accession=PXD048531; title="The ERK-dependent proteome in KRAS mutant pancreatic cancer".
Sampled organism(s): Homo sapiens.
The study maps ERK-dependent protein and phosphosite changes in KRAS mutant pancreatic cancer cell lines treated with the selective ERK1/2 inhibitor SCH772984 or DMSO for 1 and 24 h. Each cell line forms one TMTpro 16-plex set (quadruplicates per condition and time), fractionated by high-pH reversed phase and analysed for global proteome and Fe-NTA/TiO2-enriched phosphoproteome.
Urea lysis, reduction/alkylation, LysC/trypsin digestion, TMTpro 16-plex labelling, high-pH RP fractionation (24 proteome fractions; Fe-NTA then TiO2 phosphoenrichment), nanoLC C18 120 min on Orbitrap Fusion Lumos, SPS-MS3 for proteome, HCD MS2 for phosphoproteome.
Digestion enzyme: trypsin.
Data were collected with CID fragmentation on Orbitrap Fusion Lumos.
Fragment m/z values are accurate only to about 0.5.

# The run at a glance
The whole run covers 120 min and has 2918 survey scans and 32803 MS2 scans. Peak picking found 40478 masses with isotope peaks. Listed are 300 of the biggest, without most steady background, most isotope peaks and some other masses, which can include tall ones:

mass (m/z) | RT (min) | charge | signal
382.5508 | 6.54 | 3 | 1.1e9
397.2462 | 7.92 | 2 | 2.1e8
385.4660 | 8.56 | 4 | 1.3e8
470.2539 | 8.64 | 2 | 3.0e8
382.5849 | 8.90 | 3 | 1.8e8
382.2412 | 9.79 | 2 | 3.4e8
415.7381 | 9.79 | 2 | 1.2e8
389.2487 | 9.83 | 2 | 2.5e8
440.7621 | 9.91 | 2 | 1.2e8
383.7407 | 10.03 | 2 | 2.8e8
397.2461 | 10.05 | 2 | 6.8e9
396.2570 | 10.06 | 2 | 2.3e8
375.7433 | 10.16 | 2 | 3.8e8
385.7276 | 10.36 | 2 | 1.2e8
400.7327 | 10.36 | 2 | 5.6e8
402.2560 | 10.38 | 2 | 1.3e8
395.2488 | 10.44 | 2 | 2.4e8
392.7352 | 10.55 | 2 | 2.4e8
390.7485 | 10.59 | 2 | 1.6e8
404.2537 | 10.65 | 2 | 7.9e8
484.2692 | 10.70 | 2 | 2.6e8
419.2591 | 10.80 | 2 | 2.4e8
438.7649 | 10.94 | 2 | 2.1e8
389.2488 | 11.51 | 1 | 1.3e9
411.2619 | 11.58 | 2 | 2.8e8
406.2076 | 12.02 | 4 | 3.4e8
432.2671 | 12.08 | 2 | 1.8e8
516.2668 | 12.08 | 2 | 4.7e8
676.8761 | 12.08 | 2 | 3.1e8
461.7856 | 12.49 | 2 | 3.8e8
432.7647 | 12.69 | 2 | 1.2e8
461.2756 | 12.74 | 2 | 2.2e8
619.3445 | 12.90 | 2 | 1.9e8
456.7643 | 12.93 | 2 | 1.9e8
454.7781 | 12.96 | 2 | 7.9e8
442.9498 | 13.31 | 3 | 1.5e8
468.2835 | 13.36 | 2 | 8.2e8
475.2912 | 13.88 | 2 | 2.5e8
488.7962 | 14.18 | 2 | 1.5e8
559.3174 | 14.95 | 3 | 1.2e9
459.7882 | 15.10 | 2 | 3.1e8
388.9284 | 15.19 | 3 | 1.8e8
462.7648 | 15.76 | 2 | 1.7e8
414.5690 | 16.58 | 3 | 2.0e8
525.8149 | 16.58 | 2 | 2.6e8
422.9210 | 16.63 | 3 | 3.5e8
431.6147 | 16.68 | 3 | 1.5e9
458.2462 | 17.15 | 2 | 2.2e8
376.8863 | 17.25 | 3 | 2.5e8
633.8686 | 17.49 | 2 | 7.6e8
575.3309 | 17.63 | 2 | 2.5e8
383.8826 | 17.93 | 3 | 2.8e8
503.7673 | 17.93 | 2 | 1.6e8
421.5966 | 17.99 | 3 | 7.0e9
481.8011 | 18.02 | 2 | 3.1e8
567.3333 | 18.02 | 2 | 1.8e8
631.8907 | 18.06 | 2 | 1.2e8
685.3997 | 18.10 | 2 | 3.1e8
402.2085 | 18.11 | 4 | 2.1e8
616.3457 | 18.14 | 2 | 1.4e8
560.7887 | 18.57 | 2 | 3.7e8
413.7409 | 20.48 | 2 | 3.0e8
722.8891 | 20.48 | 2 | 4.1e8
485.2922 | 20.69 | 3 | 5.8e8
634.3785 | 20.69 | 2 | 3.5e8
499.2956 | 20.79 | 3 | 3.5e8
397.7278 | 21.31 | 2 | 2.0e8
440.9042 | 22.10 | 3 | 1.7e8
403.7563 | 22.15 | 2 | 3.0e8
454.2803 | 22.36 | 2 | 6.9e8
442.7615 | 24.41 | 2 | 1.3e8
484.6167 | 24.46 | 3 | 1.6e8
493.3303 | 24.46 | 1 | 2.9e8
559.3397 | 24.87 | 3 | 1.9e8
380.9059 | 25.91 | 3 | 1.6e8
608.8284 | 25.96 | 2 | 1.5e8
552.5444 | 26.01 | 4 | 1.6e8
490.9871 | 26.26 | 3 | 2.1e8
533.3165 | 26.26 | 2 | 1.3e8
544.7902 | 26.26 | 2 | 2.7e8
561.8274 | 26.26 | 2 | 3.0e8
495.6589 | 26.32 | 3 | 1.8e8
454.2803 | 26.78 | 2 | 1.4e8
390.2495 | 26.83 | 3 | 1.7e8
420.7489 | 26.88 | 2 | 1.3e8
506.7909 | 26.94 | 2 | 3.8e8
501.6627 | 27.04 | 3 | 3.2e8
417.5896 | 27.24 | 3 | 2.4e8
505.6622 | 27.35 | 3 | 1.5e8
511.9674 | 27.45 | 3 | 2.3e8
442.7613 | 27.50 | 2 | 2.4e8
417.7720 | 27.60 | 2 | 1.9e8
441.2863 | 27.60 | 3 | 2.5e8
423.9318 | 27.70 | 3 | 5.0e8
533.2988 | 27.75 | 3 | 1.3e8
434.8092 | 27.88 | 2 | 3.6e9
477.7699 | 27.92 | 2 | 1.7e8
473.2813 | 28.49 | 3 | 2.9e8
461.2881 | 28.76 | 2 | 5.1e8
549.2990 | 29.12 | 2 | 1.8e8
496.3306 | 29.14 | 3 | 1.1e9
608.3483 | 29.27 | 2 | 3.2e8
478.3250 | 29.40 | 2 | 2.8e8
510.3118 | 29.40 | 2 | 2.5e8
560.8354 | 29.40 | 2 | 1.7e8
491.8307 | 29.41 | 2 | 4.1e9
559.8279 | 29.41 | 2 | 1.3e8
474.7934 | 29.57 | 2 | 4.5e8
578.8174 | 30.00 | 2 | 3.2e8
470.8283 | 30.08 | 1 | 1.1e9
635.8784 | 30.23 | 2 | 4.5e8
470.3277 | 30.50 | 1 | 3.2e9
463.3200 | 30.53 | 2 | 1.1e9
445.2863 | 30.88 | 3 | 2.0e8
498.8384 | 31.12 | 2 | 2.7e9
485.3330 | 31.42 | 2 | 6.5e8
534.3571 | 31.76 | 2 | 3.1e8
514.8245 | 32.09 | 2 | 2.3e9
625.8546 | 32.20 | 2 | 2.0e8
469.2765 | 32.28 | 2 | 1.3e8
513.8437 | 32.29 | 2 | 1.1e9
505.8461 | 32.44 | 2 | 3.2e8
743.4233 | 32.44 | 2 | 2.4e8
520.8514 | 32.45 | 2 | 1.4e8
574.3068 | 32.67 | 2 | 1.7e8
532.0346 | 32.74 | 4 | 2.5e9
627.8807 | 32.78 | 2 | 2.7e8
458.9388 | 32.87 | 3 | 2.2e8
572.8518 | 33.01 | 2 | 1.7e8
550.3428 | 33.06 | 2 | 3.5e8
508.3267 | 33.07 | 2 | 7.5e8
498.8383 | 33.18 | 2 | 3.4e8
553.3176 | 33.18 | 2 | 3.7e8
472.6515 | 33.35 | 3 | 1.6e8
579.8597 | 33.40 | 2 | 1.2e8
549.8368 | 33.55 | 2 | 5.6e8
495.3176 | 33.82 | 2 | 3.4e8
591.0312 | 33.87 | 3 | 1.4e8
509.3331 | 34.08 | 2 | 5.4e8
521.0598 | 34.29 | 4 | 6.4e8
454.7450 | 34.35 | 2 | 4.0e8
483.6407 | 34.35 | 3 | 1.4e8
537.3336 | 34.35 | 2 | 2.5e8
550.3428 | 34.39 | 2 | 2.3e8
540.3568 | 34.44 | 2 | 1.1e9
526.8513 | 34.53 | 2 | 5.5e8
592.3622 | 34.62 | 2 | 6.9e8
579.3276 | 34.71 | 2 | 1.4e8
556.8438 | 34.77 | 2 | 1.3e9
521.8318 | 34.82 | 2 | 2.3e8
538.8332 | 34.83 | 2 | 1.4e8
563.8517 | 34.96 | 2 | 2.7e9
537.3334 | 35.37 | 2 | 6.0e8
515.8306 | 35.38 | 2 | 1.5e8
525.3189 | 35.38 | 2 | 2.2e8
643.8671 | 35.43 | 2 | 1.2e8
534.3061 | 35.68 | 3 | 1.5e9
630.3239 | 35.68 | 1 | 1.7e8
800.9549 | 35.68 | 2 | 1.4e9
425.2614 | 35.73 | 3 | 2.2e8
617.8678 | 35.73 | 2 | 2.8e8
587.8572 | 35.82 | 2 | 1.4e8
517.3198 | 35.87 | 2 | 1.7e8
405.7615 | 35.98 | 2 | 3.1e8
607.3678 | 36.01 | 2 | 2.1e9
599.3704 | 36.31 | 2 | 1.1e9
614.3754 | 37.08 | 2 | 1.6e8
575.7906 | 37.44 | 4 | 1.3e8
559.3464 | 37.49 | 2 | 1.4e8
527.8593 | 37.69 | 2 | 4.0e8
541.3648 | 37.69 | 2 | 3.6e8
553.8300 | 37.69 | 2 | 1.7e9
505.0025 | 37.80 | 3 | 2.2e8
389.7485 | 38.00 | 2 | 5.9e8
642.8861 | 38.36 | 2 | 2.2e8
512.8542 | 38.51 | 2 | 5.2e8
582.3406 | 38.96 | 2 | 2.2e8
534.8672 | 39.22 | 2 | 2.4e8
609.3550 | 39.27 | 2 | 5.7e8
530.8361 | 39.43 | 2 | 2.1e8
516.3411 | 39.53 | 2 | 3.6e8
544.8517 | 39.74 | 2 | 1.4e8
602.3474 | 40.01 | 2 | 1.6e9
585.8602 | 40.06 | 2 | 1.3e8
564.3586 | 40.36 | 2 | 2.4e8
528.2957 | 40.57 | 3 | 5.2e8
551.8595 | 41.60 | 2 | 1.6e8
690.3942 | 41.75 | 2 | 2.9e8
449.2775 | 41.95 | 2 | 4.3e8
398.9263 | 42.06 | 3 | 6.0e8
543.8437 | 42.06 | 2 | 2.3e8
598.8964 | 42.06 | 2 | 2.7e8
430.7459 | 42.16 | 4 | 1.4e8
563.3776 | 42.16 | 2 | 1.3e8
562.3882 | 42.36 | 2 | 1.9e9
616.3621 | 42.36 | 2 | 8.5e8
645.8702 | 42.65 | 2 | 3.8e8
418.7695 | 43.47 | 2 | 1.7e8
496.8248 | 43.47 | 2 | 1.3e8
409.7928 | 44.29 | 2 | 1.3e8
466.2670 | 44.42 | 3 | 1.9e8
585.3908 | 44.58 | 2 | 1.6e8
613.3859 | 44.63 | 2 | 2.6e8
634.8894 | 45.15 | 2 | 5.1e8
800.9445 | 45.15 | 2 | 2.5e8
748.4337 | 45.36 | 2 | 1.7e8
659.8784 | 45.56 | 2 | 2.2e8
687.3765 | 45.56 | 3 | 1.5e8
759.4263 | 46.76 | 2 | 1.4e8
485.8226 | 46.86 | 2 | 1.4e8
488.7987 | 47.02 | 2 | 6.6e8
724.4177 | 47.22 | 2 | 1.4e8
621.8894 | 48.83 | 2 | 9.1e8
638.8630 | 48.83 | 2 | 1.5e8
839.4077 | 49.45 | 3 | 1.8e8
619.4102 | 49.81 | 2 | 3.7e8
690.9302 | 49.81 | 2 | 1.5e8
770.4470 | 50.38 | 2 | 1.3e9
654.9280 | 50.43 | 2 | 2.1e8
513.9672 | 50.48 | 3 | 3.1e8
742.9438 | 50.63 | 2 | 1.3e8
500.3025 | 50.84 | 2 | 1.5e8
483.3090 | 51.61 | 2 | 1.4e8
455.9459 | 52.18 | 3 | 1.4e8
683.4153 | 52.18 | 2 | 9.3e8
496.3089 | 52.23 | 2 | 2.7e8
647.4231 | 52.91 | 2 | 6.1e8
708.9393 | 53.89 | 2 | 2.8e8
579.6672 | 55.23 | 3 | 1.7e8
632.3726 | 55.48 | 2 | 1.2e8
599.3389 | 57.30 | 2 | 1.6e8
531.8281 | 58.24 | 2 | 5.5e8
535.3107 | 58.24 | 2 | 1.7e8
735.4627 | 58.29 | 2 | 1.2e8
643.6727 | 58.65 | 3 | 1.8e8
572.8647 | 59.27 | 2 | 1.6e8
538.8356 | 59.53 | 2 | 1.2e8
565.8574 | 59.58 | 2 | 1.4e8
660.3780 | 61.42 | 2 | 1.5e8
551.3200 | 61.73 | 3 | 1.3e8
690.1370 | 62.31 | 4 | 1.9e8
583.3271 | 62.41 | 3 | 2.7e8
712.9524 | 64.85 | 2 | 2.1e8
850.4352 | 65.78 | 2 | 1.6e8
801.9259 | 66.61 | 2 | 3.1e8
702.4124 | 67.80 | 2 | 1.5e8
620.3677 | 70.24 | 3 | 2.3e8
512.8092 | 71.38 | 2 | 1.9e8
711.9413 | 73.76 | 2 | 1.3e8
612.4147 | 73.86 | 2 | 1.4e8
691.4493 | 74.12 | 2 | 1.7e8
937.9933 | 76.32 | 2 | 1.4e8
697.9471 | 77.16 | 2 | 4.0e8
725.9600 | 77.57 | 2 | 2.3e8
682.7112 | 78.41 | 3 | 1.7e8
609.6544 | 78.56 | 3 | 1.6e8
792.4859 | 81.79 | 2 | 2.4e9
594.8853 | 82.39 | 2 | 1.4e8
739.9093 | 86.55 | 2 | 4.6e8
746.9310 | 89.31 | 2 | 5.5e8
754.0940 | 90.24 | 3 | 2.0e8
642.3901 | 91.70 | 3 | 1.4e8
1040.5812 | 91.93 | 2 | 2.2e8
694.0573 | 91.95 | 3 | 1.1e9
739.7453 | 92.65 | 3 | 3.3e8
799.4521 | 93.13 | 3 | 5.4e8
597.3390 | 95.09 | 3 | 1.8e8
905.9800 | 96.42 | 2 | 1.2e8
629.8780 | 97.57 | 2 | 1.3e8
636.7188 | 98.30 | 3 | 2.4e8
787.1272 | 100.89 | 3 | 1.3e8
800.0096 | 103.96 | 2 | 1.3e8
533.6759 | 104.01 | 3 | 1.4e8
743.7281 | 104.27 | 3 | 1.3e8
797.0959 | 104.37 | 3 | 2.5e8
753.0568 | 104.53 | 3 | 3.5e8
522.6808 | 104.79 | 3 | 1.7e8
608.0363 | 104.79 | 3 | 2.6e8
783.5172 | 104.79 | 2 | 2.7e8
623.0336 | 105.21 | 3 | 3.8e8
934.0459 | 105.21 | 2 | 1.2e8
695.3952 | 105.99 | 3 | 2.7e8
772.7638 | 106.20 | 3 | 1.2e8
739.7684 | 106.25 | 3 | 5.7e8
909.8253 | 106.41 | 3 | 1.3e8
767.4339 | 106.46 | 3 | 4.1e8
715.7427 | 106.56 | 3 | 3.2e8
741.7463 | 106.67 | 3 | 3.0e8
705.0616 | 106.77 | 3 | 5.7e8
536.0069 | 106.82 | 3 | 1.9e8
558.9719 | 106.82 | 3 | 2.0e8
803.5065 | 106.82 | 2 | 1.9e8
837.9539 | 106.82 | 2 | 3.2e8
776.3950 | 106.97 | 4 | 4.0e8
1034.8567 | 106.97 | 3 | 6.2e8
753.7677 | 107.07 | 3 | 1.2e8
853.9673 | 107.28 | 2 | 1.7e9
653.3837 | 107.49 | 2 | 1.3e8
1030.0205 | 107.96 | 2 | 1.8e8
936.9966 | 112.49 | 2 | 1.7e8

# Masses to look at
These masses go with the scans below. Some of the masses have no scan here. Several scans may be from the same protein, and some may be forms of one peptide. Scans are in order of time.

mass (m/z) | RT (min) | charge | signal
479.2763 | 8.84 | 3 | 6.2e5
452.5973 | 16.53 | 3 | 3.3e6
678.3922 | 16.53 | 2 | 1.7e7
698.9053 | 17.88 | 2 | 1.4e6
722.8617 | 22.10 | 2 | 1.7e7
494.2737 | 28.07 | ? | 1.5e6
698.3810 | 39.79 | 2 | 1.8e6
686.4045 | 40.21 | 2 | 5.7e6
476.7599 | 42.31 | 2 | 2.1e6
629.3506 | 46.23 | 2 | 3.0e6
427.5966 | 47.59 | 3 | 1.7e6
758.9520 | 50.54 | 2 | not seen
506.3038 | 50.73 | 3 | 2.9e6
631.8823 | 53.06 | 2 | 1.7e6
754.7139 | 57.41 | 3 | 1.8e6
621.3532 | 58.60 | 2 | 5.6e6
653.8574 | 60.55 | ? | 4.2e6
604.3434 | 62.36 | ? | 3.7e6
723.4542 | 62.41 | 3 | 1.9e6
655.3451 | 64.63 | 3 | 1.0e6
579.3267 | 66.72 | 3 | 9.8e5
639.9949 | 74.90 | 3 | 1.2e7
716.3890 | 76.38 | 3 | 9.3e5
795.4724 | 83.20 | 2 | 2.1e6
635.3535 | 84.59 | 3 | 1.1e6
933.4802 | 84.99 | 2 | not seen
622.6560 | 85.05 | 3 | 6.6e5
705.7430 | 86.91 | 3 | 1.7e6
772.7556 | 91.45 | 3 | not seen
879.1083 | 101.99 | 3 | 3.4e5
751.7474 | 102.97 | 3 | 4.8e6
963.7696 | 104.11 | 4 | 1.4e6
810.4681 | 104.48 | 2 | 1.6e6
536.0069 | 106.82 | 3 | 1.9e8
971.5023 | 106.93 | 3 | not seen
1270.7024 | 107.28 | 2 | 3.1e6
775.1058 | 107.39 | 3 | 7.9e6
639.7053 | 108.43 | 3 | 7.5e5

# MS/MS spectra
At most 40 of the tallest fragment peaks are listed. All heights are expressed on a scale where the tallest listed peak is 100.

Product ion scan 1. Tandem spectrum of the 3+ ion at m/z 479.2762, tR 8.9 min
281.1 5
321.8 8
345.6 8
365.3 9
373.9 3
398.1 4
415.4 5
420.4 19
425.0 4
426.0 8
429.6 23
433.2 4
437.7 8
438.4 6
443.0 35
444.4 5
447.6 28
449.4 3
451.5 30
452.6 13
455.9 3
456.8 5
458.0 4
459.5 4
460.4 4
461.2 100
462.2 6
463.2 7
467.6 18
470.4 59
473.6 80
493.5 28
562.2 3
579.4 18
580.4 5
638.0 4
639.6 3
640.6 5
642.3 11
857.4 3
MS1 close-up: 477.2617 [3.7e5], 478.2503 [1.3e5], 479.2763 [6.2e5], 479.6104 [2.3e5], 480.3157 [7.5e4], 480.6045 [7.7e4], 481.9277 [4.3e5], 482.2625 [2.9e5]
Peak identities:
321.8  b3++
365.3  b4++
420.4  b5-H2O++
429.6  b5++
451.5  y1
473.6  parent-H2O+++
493.5  b6++
579.4  y2
580.4  y2 M+1
642.3  b3
857.4  b5
Best candidate: (+304.21)-HAESQQK(+304.21)
Match confidence: 98%

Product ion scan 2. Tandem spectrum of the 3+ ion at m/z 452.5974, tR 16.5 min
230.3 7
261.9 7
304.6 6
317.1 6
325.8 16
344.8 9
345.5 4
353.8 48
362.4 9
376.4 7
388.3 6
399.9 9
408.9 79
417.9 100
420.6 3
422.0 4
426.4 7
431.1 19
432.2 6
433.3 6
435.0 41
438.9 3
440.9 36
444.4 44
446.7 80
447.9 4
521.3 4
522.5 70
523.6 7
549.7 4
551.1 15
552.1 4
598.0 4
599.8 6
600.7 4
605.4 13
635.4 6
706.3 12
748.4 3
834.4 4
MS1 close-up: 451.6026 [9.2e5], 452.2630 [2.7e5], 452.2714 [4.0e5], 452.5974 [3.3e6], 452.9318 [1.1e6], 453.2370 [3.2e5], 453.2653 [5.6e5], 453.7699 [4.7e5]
Peak identities:
325.8  y3++
344.8  b4-H2O++
353.8  b4++
376.4  y4++
408.9  b5-H2O++
417.9  b5++
444.4  b6-H2O++
446.7  parent-H2O+++
522.5  y2
523.6  y2 M+1
605.4  b3
706.3  b4
834.4  b5
Best candidate: (+304.21)-QGDTQAK(+304.21)
Match confidence: 90%

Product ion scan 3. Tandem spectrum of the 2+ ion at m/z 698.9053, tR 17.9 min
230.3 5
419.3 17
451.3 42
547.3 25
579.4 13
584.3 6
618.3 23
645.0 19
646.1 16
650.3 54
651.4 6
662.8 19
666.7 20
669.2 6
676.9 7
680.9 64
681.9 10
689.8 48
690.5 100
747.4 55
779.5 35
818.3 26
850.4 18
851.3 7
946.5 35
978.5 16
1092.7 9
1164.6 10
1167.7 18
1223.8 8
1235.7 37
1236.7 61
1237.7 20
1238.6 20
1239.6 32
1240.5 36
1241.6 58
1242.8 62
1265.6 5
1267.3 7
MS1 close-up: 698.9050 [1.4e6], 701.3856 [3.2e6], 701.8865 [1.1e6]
Peak identities:
419.3  b1
451.3  y1
547.3  b2
579.4  y2
618.3  b3
650.3  y3
651.4  y3 M+1
689.8  parent-H2O++
747.4  b4
779.5  y4
818.3  b5
850.4  y5
851.3  y5 M+1
946.5  b6
978.5  y6
Best candidate: (+304.21)-NQAEAQK(+304.21)
Match confidence: 99%

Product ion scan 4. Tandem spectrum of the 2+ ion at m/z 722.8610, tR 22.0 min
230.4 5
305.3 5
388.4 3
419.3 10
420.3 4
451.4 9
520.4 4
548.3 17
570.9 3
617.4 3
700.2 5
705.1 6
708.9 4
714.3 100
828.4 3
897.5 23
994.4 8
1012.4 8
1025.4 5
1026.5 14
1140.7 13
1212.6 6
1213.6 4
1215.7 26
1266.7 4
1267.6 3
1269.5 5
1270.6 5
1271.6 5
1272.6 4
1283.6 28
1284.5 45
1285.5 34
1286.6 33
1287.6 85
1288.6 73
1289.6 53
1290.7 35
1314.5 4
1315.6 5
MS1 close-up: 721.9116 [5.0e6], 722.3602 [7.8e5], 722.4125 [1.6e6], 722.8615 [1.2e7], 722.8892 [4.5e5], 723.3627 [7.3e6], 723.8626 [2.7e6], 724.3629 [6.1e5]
Peak identities: no ion series assigned
Best candidate: not identified

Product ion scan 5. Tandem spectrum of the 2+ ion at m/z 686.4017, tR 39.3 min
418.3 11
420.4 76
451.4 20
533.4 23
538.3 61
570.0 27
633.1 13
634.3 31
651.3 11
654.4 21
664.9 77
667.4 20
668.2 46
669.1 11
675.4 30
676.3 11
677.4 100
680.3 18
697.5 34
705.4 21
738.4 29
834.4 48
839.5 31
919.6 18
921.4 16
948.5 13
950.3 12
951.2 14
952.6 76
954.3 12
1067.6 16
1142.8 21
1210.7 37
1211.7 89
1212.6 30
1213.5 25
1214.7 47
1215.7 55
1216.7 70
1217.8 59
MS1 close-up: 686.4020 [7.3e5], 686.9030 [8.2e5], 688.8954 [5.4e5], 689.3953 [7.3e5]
Peak identities:
420.4  y5++ or b1
451.4  y1
533.4  b2
538.3  y2
634.3  b3
667.4  y3
677.4  parent-H2O++
705.4  b4
738.4  y4
834.4  b5
839.5  y5
921.4  b6
952.6  y6
Best candidate: (+304.21)-DLTAESK(+304.21)
Match confidence: 99%

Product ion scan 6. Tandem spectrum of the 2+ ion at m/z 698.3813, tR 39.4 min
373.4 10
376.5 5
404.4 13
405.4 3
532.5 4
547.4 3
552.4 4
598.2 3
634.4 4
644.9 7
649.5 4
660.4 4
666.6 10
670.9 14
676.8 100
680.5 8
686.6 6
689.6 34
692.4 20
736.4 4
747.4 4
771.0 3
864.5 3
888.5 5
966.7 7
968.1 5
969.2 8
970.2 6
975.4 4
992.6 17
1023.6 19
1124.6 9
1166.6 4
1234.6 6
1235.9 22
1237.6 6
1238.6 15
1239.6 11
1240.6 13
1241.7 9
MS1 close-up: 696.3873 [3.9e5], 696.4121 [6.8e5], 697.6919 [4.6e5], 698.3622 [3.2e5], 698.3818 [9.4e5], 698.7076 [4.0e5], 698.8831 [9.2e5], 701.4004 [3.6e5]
Peak identities:
373.4  y3
376.5  a1
404.4  b1
405.4  b1 M+1
532.5  b2
649.5  y5
660.4  b3
689.6  parent-H2O++
736.4  y6
864.5  y7
992.6  y8
1023.6  b6
1124.6  b7
Best candidate: (+304.21)-VQQSFETPR
Match confidence: 99%

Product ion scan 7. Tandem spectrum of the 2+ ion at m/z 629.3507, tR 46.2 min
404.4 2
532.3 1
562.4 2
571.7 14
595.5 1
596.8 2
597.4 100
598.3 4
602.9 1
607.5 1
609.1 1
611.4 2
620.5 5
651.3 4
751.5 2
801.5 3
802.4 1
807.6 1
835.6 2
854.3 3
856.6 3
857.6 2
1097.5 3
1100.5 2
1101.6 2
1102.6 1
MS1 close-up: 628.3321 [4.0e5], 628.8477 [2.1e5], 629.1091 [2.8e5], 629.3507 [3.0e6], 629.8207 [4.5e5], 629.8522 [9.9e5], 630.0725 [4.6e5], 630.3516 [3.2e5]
Peak identities:
404.4  b1
620.5  parent-H2O++
651.3  a3
854.3  y7
Best candidate: (+304.21)-VQFGVM(+15.99)TR
Match confidence: 90%

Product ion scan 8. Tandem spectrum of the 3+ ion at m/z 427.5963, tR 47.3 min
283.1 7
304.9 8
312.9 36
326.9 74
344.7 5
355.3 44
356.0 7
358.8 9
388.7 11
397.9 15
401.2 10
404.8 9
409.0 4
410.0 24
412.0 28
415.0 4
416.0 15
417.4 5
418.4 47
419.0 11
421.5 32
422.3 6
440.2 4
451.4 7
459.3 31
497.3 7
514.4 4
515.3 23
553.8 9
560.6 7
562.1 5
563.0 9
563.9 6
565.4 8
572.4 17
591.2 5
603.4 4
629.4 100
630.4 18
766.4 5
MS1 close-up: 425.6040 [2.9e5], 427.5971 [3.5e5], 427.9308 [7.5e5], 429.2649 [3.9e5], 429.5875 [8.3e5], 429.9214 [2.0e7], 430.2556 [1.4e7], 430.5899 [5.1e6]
Peak identities:
326.9  b3++
355.3  b4++
412.0  b5++
418.4  b1
459.3  y4
515.3  b2
553.8  b8++
572.4  y5
629.4  y6
630.4  y6 M+1
766.4  y7
Best candidate: (+304.21)-LPHGLGNLR
Match confidence: 95%

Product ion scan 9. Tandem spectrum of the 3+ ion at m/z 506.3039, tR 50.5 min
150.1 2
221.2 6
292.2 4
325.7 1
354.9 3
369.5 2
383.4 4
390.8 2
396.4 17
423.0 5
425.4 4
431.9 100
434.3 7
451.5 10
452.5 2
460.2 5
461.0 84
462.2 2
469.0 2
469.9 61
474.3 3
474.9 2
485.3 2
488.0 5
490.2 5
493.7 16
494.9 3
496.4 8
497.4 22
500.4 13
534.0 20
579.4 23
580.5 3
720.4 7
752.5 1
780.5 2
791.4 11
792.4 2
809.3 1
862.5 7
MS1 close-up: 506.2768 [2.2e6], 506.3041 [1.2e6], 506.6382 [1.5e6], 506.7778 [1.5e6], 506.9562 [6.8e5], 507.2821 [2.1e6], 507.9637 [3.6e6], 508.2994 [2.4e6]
Peak identities:
369.5  y5++
390.8  b4++
451.5  y1
452.5  y1 M+1
461.0  b6-H2O++
469.9  b6++
496.4  b7-H2O++
500.4  parent-H2O+++
534.0  b8++
579.4  y3
580.5  y3 M+1
720.4  y5-NH3
780.5  b4
Best candidate: (+304.21)-YALQSAAGK(+304.21)
Match confidence: 90%

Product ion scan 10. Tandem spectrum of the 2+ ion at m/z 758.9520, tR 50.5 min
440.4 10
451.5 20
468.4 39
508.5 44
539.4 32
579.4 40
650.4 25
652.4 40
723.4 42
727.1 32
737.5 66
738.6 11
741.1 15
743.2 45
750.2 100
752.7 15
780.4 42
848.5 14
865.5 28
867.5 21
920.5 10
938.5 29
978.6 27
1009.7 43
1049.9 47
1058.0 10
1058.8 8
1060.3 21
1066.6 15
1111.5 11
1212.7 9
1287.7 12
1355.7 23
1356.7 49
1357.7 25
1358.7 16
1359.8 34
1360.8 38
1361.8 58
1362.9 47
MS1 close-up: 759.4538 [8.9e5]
The same neutral mass as scan 9, at another charge and at about the same time. The peaks in common include scan 9's b4, y1 and y3.
Peak identities:
440.4  a1
451.5  y1
468.4  b1
508.5  y2
539.4  b2
579.4  y3
650.4  y4
652.4  b3
737.5  y5
738.6  y5 M+1
750.2  parent-H2O++
780.4  b4
848.5  y6-NH3
865.5  y6
867.5  b5
920.5  b6-H2O
938.5  b6
978.6  y7
1009.7  b7
1066.6  b8
Best candidate: (+304.21)-YALQSAAGK(+304.21)
Match confidence: 99%

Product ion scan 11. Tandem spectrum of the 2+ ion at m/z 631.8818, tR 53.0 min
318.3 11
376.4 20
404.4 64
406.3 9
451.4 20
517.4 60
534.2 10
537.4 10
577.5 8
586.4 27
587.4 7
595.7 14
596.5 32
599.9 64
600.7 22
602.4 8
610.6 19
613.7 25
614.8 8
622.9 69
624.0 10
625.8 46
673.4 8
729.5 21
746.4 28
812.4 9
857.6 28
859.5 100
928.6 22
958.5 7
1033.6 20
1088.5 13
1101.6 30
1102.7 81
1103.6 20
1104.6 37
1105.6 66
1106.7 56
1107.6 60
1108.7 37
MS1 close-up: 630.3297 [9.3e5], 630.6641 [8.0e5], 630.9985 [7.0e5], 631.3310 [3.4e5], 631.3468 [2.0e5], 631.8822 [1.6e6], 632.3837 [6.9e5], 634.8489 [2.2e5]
Peak identities:
376.4  a1
404.4  b1
406.3  y3
517.4  b2
534.2  y4
602.4  a3
622.9  parent-H2O++
729.5  b4
746.4  y6
857.6  b5
859.5  y7
928.6  b6
Best candidate: (+304.21)-VIIVQAC(+57.02)R
Match confidence: 99%

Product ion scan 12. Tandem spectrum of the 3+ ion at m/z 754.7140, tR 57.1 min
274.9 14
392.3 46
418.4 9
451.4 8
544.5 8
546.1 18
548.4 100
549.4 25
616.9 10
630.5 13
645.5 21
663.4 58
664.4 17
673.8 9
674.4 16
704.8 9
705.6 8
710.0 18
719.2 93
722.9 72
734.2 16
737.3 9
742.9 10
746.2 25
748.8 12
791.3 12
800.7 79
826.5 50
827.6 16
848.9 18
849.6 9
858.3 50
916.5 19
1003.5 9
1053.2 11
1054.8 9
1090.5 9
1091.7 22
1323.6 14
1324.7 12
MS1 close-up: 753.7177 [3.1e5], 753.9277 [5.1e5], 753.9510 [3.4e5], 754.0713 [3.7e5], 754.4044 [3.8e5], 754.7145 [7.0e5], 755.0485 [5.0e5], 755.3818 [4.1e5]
Peak identities:
274.9  y2++
392.3  b1
451.4  y1
544.5  y7++
548.4  y2
549.4  y2 M+1
616.9  b13++
630.5  y9++
645.5  b14++
663.4  y3
664.4  y3 M+1
673.8  y10++
674.4  b5
719.2  b15++
748.8  parent-H2O+++
791.3  b16-H2O++
800.7  b16++
826.5  y4
827.6  y4 M+1
848.9  b17-H2O++
858.3  b17++
916.5  b9
1003.5  b10
Best candidate: (+304.21)-SPGGAGGGASGDGGFYDPK(+304.21)
Match confidence: 99%

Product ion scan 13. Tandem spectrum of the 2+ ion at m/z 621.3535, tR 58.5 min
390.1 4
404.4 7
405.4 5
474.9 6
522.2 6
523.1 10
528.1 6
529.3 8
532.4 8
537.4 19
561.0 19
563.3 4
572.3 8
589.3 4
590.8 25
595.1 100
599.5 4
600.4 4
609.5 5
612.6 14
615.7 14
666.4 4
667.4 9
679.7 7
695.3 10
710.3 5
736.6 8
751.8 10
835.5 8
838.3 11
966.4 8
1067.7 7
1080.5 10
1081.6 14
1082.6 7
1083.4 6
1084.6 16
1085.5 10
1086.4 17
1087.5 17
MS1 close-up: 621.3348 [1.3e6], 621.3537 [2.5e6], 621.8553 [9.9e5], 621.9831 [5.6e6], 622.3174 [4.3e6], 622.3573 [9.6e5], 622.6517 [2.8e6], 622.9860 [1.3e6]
Peak identities:
404.4  b1
532.4  b2
563.3  y5
612.6  parent-H2O++
710.3  y6
736.6  b4
835.5  b5
838.3  y7
966.4  b6
1067.7  b7
Best candidate: (+304.21)-VQFGVMTR
Match confidence: 90%

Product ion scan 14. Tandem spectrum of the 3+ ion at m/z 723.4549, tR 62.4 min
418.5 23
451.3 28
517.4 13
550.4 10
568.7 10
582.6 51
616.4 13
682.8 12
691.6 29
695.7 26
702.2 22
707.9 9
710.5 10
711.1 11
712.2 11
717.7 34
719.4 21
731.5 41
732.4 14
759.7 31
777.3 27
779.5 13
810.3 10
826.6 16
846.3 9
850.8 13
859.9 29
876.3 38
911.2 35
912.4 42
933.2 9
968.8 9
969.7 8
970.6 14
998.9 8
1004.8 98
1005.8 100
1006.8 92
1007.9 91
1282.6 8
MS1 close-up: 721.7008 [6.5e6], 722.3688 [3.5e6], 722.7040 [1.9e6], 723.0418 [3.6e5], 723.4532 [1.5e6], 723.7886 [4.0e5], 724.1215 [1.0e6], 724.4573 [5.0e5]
Peak identities:
451.3  y1
517.4  b2
550.4  y2
582.6  b5++
616.4  b3
695.7  b7++
710.5  y7-H2O++
717.7  parent-H2O+++
719.4  y7++
731.5  b4
732.4  b4 M+1
759.7  b8++
777.3  y8++
779.5  y4
810.3  b9++
826.6  y9++
850.8  b10-H2O++
859.9  b10++
876.3  y10++
1005.8  y6
Best candidate: (+304.21)-LVVDK(+304.21)PEQTVK(+304.21)
Match confidence: 99%

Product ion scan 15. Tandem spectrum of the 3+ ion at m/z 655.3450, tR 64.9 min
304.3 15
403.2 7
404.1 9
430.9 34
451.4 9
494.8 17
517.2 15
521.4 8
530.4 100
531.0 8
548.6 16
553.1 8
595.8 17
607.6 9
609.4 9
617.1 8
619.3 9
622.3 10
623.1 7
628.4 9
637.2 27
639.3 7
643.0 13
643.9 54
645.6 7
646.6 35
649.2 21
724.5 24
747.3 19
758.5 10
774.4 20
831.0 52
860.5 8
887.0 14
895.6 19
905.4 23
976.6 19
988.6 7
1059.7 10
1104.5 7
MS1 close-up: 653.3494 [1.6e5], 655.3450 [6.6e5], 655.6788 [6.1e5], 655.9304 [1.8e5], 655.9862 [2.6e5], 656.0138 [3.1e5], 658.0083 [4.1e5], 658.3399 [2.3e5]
Peak identities:
304.3  y2
403.2  y3
404.1  b1
430.9  b5++
517.2  y4
521.4  b7-H2O++
530.4  b7++
553.1  y9++
595.8  b8++
609.4  y10++
619.3  b3
628.4  y5-H2O
646.6  y5
724.5  b10++
747.3  b4
774.4  y6
831.0  b12++
860.5  b5
895.6  b13++
905.4  y7
976.6  y8
988.6  b6
1059.7  b7
1104.5  y9
Best candidate: (+304.21)-VQSQLQAMQENVER
Match confidence: 99%

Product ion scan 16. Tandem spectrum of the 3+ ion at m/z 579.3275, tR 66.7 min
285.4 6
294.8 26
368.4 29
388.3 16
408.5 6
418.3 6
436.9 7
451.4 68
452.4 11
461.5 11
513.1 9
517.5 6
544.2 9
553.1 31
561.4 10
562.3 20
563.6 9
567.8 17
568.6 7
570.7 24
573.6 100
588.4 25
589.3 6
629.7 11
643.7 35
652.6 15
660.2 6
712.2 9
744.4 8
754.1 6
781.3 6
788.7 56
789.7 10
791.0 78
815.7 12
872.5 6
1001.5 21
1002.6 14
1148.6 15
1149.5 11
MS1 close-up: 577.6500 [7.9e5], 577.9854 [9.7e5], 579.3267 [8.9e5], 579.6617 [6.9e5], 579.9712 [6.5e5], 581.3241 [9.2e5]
Peak identities:
294.8  y2++
368.4  y3++
408.5  b4++
418.3  b1
436.9  b5++
451.4  y1
452.4  y1 M+1
461.5  y5++
573.6  parent-H2O+++
588.4  y2
589.3  y2 M+1
643.7  b8++
660.2  y8++
744.4  b3
872.5  b5
1001.5  b6
1002.6  b6 M+1
1148.6  b7
1149.5  b7 M+1
Best candidate: (+304.21)-LYYAGEFHK(+304.21)
Match confidence: 99%

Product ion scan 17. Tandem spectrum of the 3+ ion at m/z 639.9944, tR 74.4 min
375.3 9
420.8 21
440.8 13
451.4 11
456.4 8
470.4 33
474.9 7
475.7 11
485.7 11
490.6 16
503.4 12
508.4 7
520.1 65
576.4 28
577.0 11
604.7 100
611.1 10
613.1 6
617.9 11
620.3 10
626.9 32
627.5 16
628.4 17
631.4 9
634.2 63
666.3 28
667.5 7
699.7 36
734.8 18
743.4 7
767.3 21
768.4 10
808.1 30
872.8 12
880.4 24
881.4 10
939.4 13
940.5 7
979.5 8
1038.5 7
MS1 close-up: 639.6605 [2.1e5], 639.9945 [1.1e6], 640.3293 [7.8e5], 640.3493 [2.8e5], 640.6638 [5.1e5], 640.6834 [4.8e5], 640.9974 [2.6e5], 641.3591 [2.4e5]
Peak identities:
375.3  y3
440.8  y7++
470.4  b5++
490.6  y8++
503.4  y4
520.1  b6++
576.4  b7++
617.9  b8-H2O++
626.9  b8++
628.4  b2
634.2  parent-H2O+++
666.3  y5
667.5  y5 M+1
699.7  b9-H2O++
743.4  b3
767.3  y6
768.4  y6 M+1
808.1  b11++
872.8  b12++
880.4  y7
881.4  y7 M+1
939.4  b5
940.5  b5 M+1
979.5  y8
1038.5  b6
Best candidate: (+304.21)-YC(+57.02)DPVVLTYQAER
Match confidence: 99%

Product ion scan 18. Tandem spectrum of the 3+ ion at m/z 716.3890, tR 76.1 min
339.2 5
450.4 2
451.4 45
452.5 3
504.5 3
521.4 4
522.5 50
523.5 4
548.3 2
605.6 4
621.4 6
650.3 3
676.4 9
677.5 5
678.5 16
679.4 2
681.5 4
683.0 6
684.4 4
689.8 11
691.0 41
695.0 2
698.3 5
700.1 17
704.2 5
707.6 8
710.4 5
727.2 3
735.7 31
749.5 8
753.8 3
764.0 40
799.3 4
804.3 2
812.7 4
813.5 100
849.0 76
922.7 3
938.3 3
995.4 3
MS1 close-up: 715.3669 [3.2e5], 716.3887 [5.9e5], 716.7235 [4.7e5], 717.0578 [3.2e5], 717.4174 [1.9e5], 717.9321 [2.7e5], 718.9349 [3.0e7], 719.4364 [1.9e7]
Peak identities:
451.4  y1
452.5  y1 M+1
522.5  y2
523.5  y2 M+1
605.6  y9++
621.4  y3
678.5  y4
679.4  y4 M+1
691.0  b9-H2O++
700.1  b9++
735.7  b10++
749.5  y5
764.0  b11++
813.5  b12++
849.0  b13++
Best candidate: (+304.21)-ELDM(+15.99)EPYTVAGVAK(+304.21)
Match confidence: 95%

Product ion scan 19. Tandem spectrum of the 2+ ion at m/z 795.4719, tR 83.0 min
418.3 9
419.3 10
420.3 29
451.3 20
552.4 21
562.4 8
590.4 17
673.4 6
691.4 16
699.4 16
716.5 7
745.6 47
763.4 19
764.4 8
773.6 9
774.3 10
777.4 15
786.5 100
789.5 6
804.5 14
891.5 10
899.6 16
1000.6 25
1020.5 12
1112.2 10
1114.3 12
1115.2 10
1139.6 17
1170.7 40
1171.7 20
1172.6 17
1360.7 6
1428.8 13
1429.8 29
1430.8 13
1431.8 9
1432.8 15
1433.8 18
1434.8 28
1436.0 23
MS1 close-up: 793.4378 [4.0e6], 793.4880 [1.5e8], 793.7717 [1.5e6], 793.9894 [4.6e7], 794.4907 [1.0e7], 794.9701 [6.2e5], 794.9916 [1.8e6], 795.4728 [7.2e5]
Peak identities:
420.3  b1
451.3  y1
552.4  y2
562.4  a3
590.4  b3
673.4  b4-H2O
691.4  b4
699.4  y3
804.5  b5
891.5  b6
899.6  y5
1000.6  y6
1020.5  b7-H2O
1139.6  b8
1170.7  y8
1171.7  y8 M+1
Best candidate: (+304.21)-DGLTISFTK(+304.21)
Match confidence: 99%

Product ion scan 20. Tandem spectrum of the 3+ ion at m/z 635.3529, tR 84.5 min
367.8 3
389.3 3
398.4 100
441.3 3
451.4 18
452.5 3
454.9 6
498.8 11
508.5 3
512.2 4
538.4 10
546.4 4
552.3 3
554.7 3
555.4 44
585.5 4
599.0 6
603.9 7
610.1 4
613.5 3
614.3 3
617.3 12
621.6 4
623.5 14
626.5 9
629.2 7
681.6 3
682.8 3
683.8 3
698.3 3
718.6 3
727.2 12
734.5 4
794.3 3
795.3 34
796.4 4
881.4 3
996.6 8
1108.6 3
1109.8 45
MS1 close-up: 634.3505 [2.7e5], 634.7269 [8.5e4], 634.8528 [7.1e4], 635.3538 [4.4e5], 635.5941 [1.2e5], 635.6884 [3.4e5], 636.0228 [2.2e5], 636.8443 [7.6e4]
Peak identities:
398.4  y4++
441.3  b5++
451.4  y1
452.5  y1 M+1
454.9  y5++
498.8  b6++
538.4  y2
546.4  b7-H2O++
555.4  b7++
603.9  b8++
698.3  y3
718.6  b10-H2O++
727.2  b10++
734.5  b4
795.3  y4
796.4  y4 M+1
881.4  b5
996.6  b6
1109.8  b7
Best candidate: (+304.21)-TSQLFDLPC(+57.02)SK(+304.21)
Match confidence: 99%

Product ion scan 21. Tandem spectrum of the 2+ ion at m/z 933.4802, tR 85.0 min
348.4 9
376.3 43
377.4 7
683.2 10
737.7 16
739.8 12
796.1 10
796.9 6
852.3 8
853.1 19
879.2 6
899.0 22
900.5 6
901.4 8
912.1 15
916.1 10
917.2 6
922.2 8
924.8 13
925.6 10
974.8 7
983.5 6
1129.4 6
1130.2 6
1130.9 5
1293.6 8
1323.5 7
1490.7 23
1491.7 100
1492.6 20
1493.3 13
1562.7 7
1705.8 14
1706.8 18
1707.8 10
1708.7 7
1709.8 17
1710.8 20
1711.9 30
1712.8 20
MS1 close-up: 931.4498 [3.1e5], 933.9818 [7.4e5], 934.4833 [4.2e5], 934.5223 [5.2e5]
Peak identities:
348.4  a1
376.3  b1
377.4  b1 M+1
737.7  b4
924.8  parent-H2O++
1129.4  y9
1490.7  y12
Best candidate: (+304.21)-APTYFC(+57.02)GQTLTFR
Match confidence: 60%

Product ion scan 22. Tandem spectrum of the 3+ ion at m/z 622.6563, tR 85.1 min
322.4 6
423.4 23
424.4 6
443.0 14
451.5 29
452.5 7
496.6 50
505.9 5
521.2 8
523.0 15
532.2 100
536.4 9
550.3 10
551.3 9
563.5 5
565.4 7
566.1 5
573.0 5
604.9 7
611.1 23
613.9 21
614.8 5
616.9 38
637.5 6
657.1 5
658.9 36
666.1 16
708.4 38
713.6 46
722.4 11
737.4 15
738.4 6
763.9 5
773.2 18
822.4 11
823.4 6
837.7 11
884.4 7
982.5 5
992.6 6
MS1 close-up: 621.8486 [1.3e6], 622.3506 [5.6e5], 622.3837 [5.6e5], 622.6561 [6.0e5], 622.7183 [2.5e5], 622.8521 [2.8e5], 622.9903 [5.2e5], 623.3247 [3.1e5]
Peak identities:
322.4  y2
423.4  y3
424.4  y3 M+1
443.0  b5++
523.0  b6++
536.4  y4
565.4  y9++
616.9  parent-H2O+++
637.5  y5
657.1  b9-H2O++
666.1  b9++
713.6  b10-H2O++
722.4  b10++
737.4  b4
738.4  b4 M+1
763.9  b11-H2O++
773.2  b11++
822.4  y7
823.4  y7 M+1
837.7  b12-H2O++
884.4  b5
982.5  y8
Best candidate: (+304.21)-APTYFC(+57.02)GQTLTFR
Match confidence: 90%

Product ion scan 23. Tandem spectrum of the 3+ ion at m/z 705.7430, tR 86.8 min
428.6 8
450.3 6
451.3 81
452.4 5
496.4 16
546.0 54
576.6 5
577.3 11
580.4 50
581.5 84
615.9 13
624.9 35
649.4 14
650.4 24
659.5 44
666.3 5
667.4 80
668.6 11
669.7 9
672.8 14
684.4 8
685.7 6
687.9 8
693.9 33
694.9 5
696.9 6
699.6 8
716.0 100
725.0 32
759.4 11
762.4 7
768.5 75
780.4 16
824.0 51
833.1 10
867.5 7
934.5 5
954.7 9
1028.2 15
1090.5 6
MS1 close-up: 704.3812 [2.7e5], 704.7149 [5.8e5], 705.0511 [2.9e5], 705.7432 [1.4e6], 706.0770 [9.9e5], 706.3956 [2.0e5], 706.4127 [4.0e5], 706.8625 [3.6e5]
Peak identities:
451.3  y1
452.4  y1 M+1
496.4  b8++
546.0  b9++
576.6  b3
580.4  y2
581.5  b10++
615.9  b11-H2O++
624.9  b11++
649.4  y3-H2O
650.4  y3-NH3
659.5  b12-H2O++
667.4  y3
716.0  b13-H2O++
725.0  b13++
759.4  b14-H2O++
768.5  b14++
780.4  y4
824.0  b15-H2O++
833.1  b15++
867.5  y5
934.5  b7
954.7  y6
1090.5  b9
Best candidate: (+304.21)-IASSVTAGVASSLSEK(+304.21)
Match confidence: 99%

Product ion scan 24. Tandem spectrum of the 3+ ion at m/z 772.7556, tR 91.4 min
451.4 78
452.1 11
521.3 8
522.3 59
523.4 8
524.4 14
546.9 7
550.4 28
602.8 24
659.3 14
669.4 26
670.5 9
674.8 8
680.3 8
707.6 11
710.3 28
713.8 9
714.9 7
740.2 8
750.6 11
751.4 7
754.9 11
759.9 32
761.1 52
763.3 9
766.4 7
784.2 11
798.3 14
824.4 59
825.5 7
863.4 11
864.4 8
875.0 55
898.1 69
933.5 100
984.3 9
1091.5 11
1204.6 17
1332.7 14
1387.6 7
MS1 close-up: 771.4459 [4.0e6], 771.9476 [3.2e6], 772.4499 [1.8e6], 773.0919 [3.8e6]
Peak identities:
451.4  y1
522.3  y2
523.4  y2 M+1
602.8  b8++
659.3  b3
669.4  y3
670.5  y3 M+1
759.9  b11++
763.3  y11-NH3++ or y11-H2O++
798.3  y4
824.4  b12++
898.1  b13++
933.5  b14++
984.3  y6
1091.5  b7
1204.6  b8
1332.7  b9
Best candidate: (+304.21)-QLLDTTDIQGEEFAK(+304.21)
Match confidence: 99%

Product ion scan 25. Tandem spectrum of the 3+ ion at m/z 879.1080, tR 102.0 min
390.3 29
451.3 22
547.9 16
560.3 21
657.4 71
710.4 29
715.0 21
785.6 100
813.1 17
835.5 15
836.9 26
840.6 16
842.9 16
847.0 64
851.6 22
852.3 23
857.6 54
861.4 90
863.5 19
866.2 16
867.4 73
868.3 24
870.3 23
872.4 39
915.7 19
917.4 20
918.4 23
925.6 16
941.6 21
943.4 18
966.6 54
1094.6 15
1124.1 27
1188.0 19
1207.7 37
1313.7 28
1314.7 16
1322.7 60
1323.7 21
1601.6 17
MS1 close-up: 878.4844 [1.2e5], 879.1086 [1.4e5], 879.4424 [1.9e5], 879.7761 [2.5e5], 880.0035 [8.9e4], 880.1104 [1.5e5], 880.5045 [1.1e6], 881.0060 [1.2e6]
Peak identities:
390.3  y4
547.9  b8++
560.3  y6
657.4  y14++
710.4  b11++
715.0  y15++
785.6  y9
835.5  y17++
847.0  b13++
867.4  b6
868.3  b6 M+1
872.4  y10
966.6  b7
1094.6  b8
1188.0  b22++
1207.7  b9
1313.7  y14
1314.7  y14 M+1
1322.7  b10
1323.7  b10 M+1
Best candidate: (+304.21)-DGADGFVQLDPLC(+57.02)ASPGAAVGASR
Match confidence: 90%

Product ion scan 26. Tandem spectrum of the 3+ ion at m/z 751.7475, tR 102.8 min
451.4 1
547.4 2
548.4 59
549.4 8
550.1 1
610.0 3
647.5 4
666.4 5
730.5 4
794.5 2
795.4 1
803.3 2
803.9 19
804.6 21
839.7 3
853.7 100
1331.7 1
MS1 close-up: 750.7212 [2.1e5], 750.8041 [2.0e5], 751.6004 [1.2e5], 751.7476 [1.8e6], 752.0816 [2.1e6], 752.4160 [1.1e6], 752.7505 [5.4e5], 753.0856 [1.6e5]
Peak identities:
451.4  y1
548.4  y2
549.4  y2 M+1
647.5  y3
666.4  b9++
730.5  b10++
794.5  y4
795.4  y4 M+1
803.9  b11++
853.7  b12++
1331.7  b9
Best candidate: (+304.21)-NNGNWQEALQFVPK(+304.21)
Match confidence: 90%

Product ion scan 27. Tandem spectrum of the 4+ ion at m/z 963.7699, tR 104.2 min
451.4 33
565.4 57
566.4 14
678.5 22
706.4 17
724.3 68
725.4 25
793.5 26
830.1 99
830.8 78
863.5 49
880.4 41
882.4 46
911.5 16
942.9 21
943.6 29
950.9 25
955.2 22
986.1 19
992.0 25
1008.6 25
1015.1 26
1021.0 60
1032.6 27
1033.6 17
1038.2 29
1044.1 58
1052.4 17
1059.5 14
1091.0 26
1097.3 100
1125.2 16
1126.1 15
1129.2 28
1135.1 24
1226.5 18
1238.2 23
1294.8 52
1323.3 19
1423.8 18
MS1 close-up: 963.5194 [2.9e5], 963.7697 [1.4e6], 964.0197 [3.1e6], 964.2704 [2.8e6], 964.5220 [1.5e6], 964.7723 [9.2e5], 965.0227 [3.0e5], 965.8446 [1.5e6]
Peak identities:
451.4  y1
565.4  y2
566.4  y2 M+1
678.5  y3
706.4  b5-H2O
724.3  b5
725.4  b5 M+1
793.5  y4
830.1  b12++
880.4  y5
950.9  b15++
1008.6  y6
1021.0  y16++
1032.6  b9
1033.6  b9 M+1
1097.3  y18++
1226.5  b11
Best candidate: (+304.21)-TGSSSPPGGPPK(+304.21)PGSQLDSMLGSLQSDLNK(+304.21)
Match confidence: 90%

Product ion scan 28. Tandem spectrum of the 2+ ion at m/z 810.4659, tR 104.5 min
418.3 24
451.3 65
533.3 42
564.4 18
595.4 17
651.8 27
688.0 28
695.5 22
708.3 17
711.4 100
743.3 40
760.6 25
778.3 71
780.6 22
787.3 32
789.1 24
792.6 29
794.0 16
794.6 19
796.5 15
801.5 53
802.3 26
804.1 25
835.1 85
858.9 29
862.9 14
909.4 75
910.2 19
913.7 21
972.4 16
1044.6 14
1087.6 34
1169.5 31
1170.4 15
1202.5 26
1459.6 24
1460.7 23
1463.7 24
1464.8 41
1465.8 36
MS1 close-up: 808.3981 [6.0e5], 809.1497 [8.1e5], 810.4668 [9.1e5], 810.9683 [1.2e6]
Peak identities:
418.3  b1
451.3  y1
533.3  b2
564.4  y2
711.4  y3
801.5  parent-H2O++
909.4  b5
910.2  b5 M+1
1087.6  y6
1169.5  b7
1170.4  b7 M+1
1202.5  y7
Best candidate: (+304.21)-IDFNDFIK(+304.21)
Match confidence: 99%

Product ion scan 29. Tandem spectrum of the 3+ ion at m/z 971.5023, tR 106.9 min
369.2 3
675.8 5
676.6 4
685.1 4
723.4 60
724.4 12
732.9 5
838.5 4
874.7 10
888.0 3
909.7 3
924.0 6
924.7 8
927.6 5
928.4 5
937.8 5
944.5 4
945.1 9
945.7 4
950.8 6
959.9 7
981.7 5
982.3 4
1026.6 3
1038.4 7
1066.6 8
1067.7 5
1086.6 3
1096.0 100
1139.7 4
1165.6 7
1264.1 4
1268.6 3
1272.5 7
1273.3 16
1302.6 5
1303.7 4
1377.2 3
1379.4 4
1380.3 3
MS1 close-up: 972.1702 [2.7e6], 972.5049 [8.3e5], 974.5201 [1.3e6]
Peak identities:
369.2  y3
723.4  y6
724.4  y6 M+1
838.5  y7
874.7  b13++
924.0  b14++
927.6  b6
981.7  b15++
1026.6  b7
1066.6  y9
1067.7  y9 M+1
1086.6  b17-H2O++
1096.0  b17++
1139.7  b8
1165.6  y10
1302.6  y11
1303.7  y11 M+1
Best candidate: (+304.21)-SYSAVDVLQTLEHVDLDPQEPPR
Match confidence: 90%

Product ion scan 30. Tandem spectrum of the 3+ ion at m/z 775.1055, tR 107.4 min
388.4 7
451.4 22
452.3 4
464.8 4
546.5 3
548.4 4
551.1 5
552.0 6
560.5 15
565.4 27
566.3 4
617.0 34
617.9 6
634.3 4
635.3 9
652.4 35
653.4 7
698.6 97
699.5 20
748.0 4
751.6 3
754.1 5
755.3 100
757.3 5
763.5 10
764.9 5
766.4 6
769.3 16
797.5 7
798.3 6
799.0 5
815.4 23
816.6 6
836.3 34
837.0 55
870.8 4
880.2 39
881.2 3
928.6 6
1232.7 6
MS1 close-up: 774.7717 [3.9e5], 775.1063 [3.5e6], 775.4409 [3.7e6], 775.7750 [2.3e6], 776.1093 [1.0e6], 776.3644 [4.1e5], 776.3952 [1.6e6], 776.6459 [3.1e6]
Peak identities:
451.4  y1
452.3  y1 M+1
464.8  y5++
546.5  y6++
548.4  y2-NH3
560.5  b7++
565.4  y2
566.3  y2 M+1
617.0  b8++
635.3  y3-NH3
652.4  y3
653.4  y3 M+1
698.6  b9++
755.3  b10++
769.3  parent-H2O+++
797.5  y4-H2O
815.4  y4
836.3  b11++
880.2  b12++
928.6  y5
1232.7  b8
Best candidate: (+304.21)-ELTQLTELYLYSNK(+304.21)
Match confidence: 90%

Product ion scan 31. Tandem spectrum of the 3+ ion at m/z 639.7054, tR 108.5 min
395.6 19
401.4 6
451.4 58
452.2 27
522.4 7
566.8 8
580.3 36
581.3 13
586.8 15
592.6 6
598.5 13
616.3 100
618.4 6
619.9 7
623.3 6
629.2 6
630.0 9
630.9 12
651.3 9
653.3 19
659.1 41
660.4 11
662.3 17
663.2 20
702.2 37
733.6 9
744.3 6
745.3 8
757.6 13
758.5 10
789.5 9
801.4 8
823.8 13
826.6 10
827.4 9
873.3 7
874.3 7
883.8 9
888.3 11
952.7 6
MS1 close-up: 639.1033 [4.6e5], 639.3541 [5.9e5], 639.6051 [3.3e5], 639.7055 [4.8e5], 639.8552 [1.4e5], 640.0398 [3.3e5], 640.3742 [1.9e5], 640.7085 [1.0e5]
Peak identities:
401.4  b5++
451.4  y1
522.4  b7++
580.3  y2-H2O
581.3  y2-H2O M+1
586.8  b8++
598.5  y2
660.4  b9++
745.3  y3
801.4  b5
874.3  y4
Best candidate: (+304.21)-NVIAVLEEFM(+15.99)K(+304.21)
Match confidence: 99%

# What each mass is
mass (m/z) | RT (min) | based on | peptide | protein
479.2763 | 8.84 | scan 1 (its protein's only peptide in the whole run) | (+304.21)-HAESQQK(+304.21) | IQCJ-SCHIP1 (or a close relative) (rests on one peptide)
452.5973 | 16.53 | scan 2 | (+304.21)-QGDTQAK(+304.21) | HGS
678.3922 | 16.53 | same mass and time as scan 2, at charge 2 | (+304.21)-QGDTQAK(+304.21) | HGS
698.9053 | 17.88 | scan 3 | (+304.21)-NQAEAQK(+304.21) | NECTIN2 (or a close relative)
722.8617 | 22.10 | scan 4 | unknown | -
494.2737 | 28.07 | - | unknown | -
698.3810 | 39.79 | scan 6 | (+304.21)-VQQSFETPR | CASP4
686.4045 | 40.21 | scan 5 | (+304.21)-DLTAESK(+304.21) | NEDD1
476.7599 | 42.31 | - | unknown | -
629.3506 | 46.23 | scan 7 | (+304.21)-VQFGVM(+15.99)TR | HGS
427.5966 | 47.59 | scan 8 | (+304.21)-LPHGLGNLR | SHOC2
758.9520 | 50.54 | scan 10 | (+304.21)-YALQSAAGK(+304.21) | PDS5B
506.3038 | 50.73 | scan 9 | (+304.21)-YALQSAAGK(+304.21) | PDS5B
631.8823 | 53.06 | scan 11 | (+304.21)-VIIVQAC(+57.02)R | CASP4 (or a close relative)
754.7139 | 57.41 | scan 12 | (+304.21)-SPGGAGGGASGDGGFYDPK(+304.21) | NECTIN2
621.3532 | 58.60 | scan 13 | (+304.21)-VQFGVMTR | HGS
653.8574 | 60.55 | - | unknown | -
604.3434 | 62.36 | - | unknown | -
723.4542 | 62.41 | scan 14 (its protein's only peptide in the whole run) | (+304.21)-LVVDK(+304.21)PEQTVK(+304.21) | MTNAP1 (rests on one peptide)
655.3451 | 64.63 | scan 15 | (+304.21)-VQSQLQAMQENVER | LAMA5
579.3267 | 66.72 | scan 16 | (+304.21)-LYYAGEFHK(+304.21) | PIKFYVE
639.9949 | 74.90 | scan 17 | (+304.21)-YC(+57.02)DPVVLTYQAER | CNOT1
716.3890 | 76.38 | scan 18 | (+304.21)-ELDM(+15.99)EPYTVAGVAK(+304.21) | USP9X
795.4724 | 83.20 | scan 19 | (+304.21)-DGLTISFTK(+304.21) | USP9X (or a close relative)
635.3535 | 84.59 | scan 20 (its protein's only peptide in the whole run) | (+304.21)-TSQLFDLPC(+57.02)SK(+304.21) | ATXN1 (rests on one peptide)
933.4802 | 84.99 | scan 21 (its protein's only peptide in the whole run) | (+304.21)-APTYFC(+57.02)GQTLTFR (uncertain) | CRLF3, if the peptide is right (rests on one peptide)
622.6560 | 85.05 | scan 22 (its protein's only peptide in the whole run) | (+304.21)-APTYFC(+57.02)GQTLTFR | CRLF3 (rests on one peptide)
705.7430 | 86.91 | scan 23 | (+304.21)-IASSVTAGVASSLSEK(+304.21) | NEDD1
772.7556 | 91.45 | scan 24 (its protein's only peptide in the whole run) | (+304.21)-QLLDTTDIQGEEFAK(+304.21) | RIPK2 (rests on one peptide)
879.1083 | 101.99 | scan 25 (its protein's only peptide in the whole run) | (+304.21)-DGADGFVQLDPLC(+57.02)ASPGAAVGASR | AFG2B (rests on one peptide)
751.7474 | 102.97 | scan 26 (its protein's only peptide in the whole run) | (+304.21)-NNGNWQEALQFVPK(+304.21) | TRMT10C (rests on one peptide)
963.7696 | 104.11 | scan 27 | (+304.21)-TGSSSPPGGPPK(+304.21)PGSQLDSMLGSLQSDLNK(+304.21) | PXN
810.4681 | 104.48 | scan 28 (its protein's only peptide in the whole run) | (+304.21)-IDFNDFIK(+304.21) | KNL1 (rests on one peptide)
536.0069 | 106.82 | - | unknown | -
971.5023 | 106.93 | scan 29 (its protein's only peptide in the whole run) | (+304.21)-SYSAVDVLQTLEHVDLDPQEPPR | MCAT (rests on one peptide)
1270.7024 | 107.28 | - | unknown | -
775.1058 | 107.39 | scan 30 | (+304.21)-ELTQLTELYLYSNK(+304.21) | SHOC2
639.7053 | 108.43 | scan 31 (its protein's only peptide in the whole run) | (+304.21)-NVIAVLEEFM(+15.99)K(+304.21) | C17orf75 (rests on one peptide)

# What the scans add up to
- Scans 2, 7 and 13: 2 peptides of Hepatocyte growth factor-regulated tyrosine kinase substrate (HGS, O14964). These scans cover residues 37-43 and 171-178 of its 777 residues.
- Scans 3 and 12: 2 peptides of Isoform Alpha of Nectin-2 (NECTIN2, Q92692-2). These scans cover residues 164-170 and 393-411 of its 479 residues. 1 of the peptides could also come from a close relative.
- Scans 5 and 23: 2 peptides of Protein NEDD1 (NEDD1, Q8NHV4). These scans cover residues 478-484 and 555-570 of its 660 residues.
- Scans 6 and 11: 2 peptides of Caspase-4 (CASP4, P49662). These scans cover residues 252-259 and 346-354 of its 377 residues. 1 of the peptides could also come from a close relative.
- Scans 8 and 30: 2 peptides of Leucine-rich repeat protein SHOC-2 (SHOC2, Q9UQ13). These scans cover residues 121-134 and 440-448 of its 582 residues.
- Scans 18 and 19: 2 peptides of Ubiquitin carboxyl-terminal hydrolase 9X (USP9X, Q93008). These scans cover residues 122-130 and 1821-1834 of its 2554 residues. 1 of the peptides could also come from a close relative.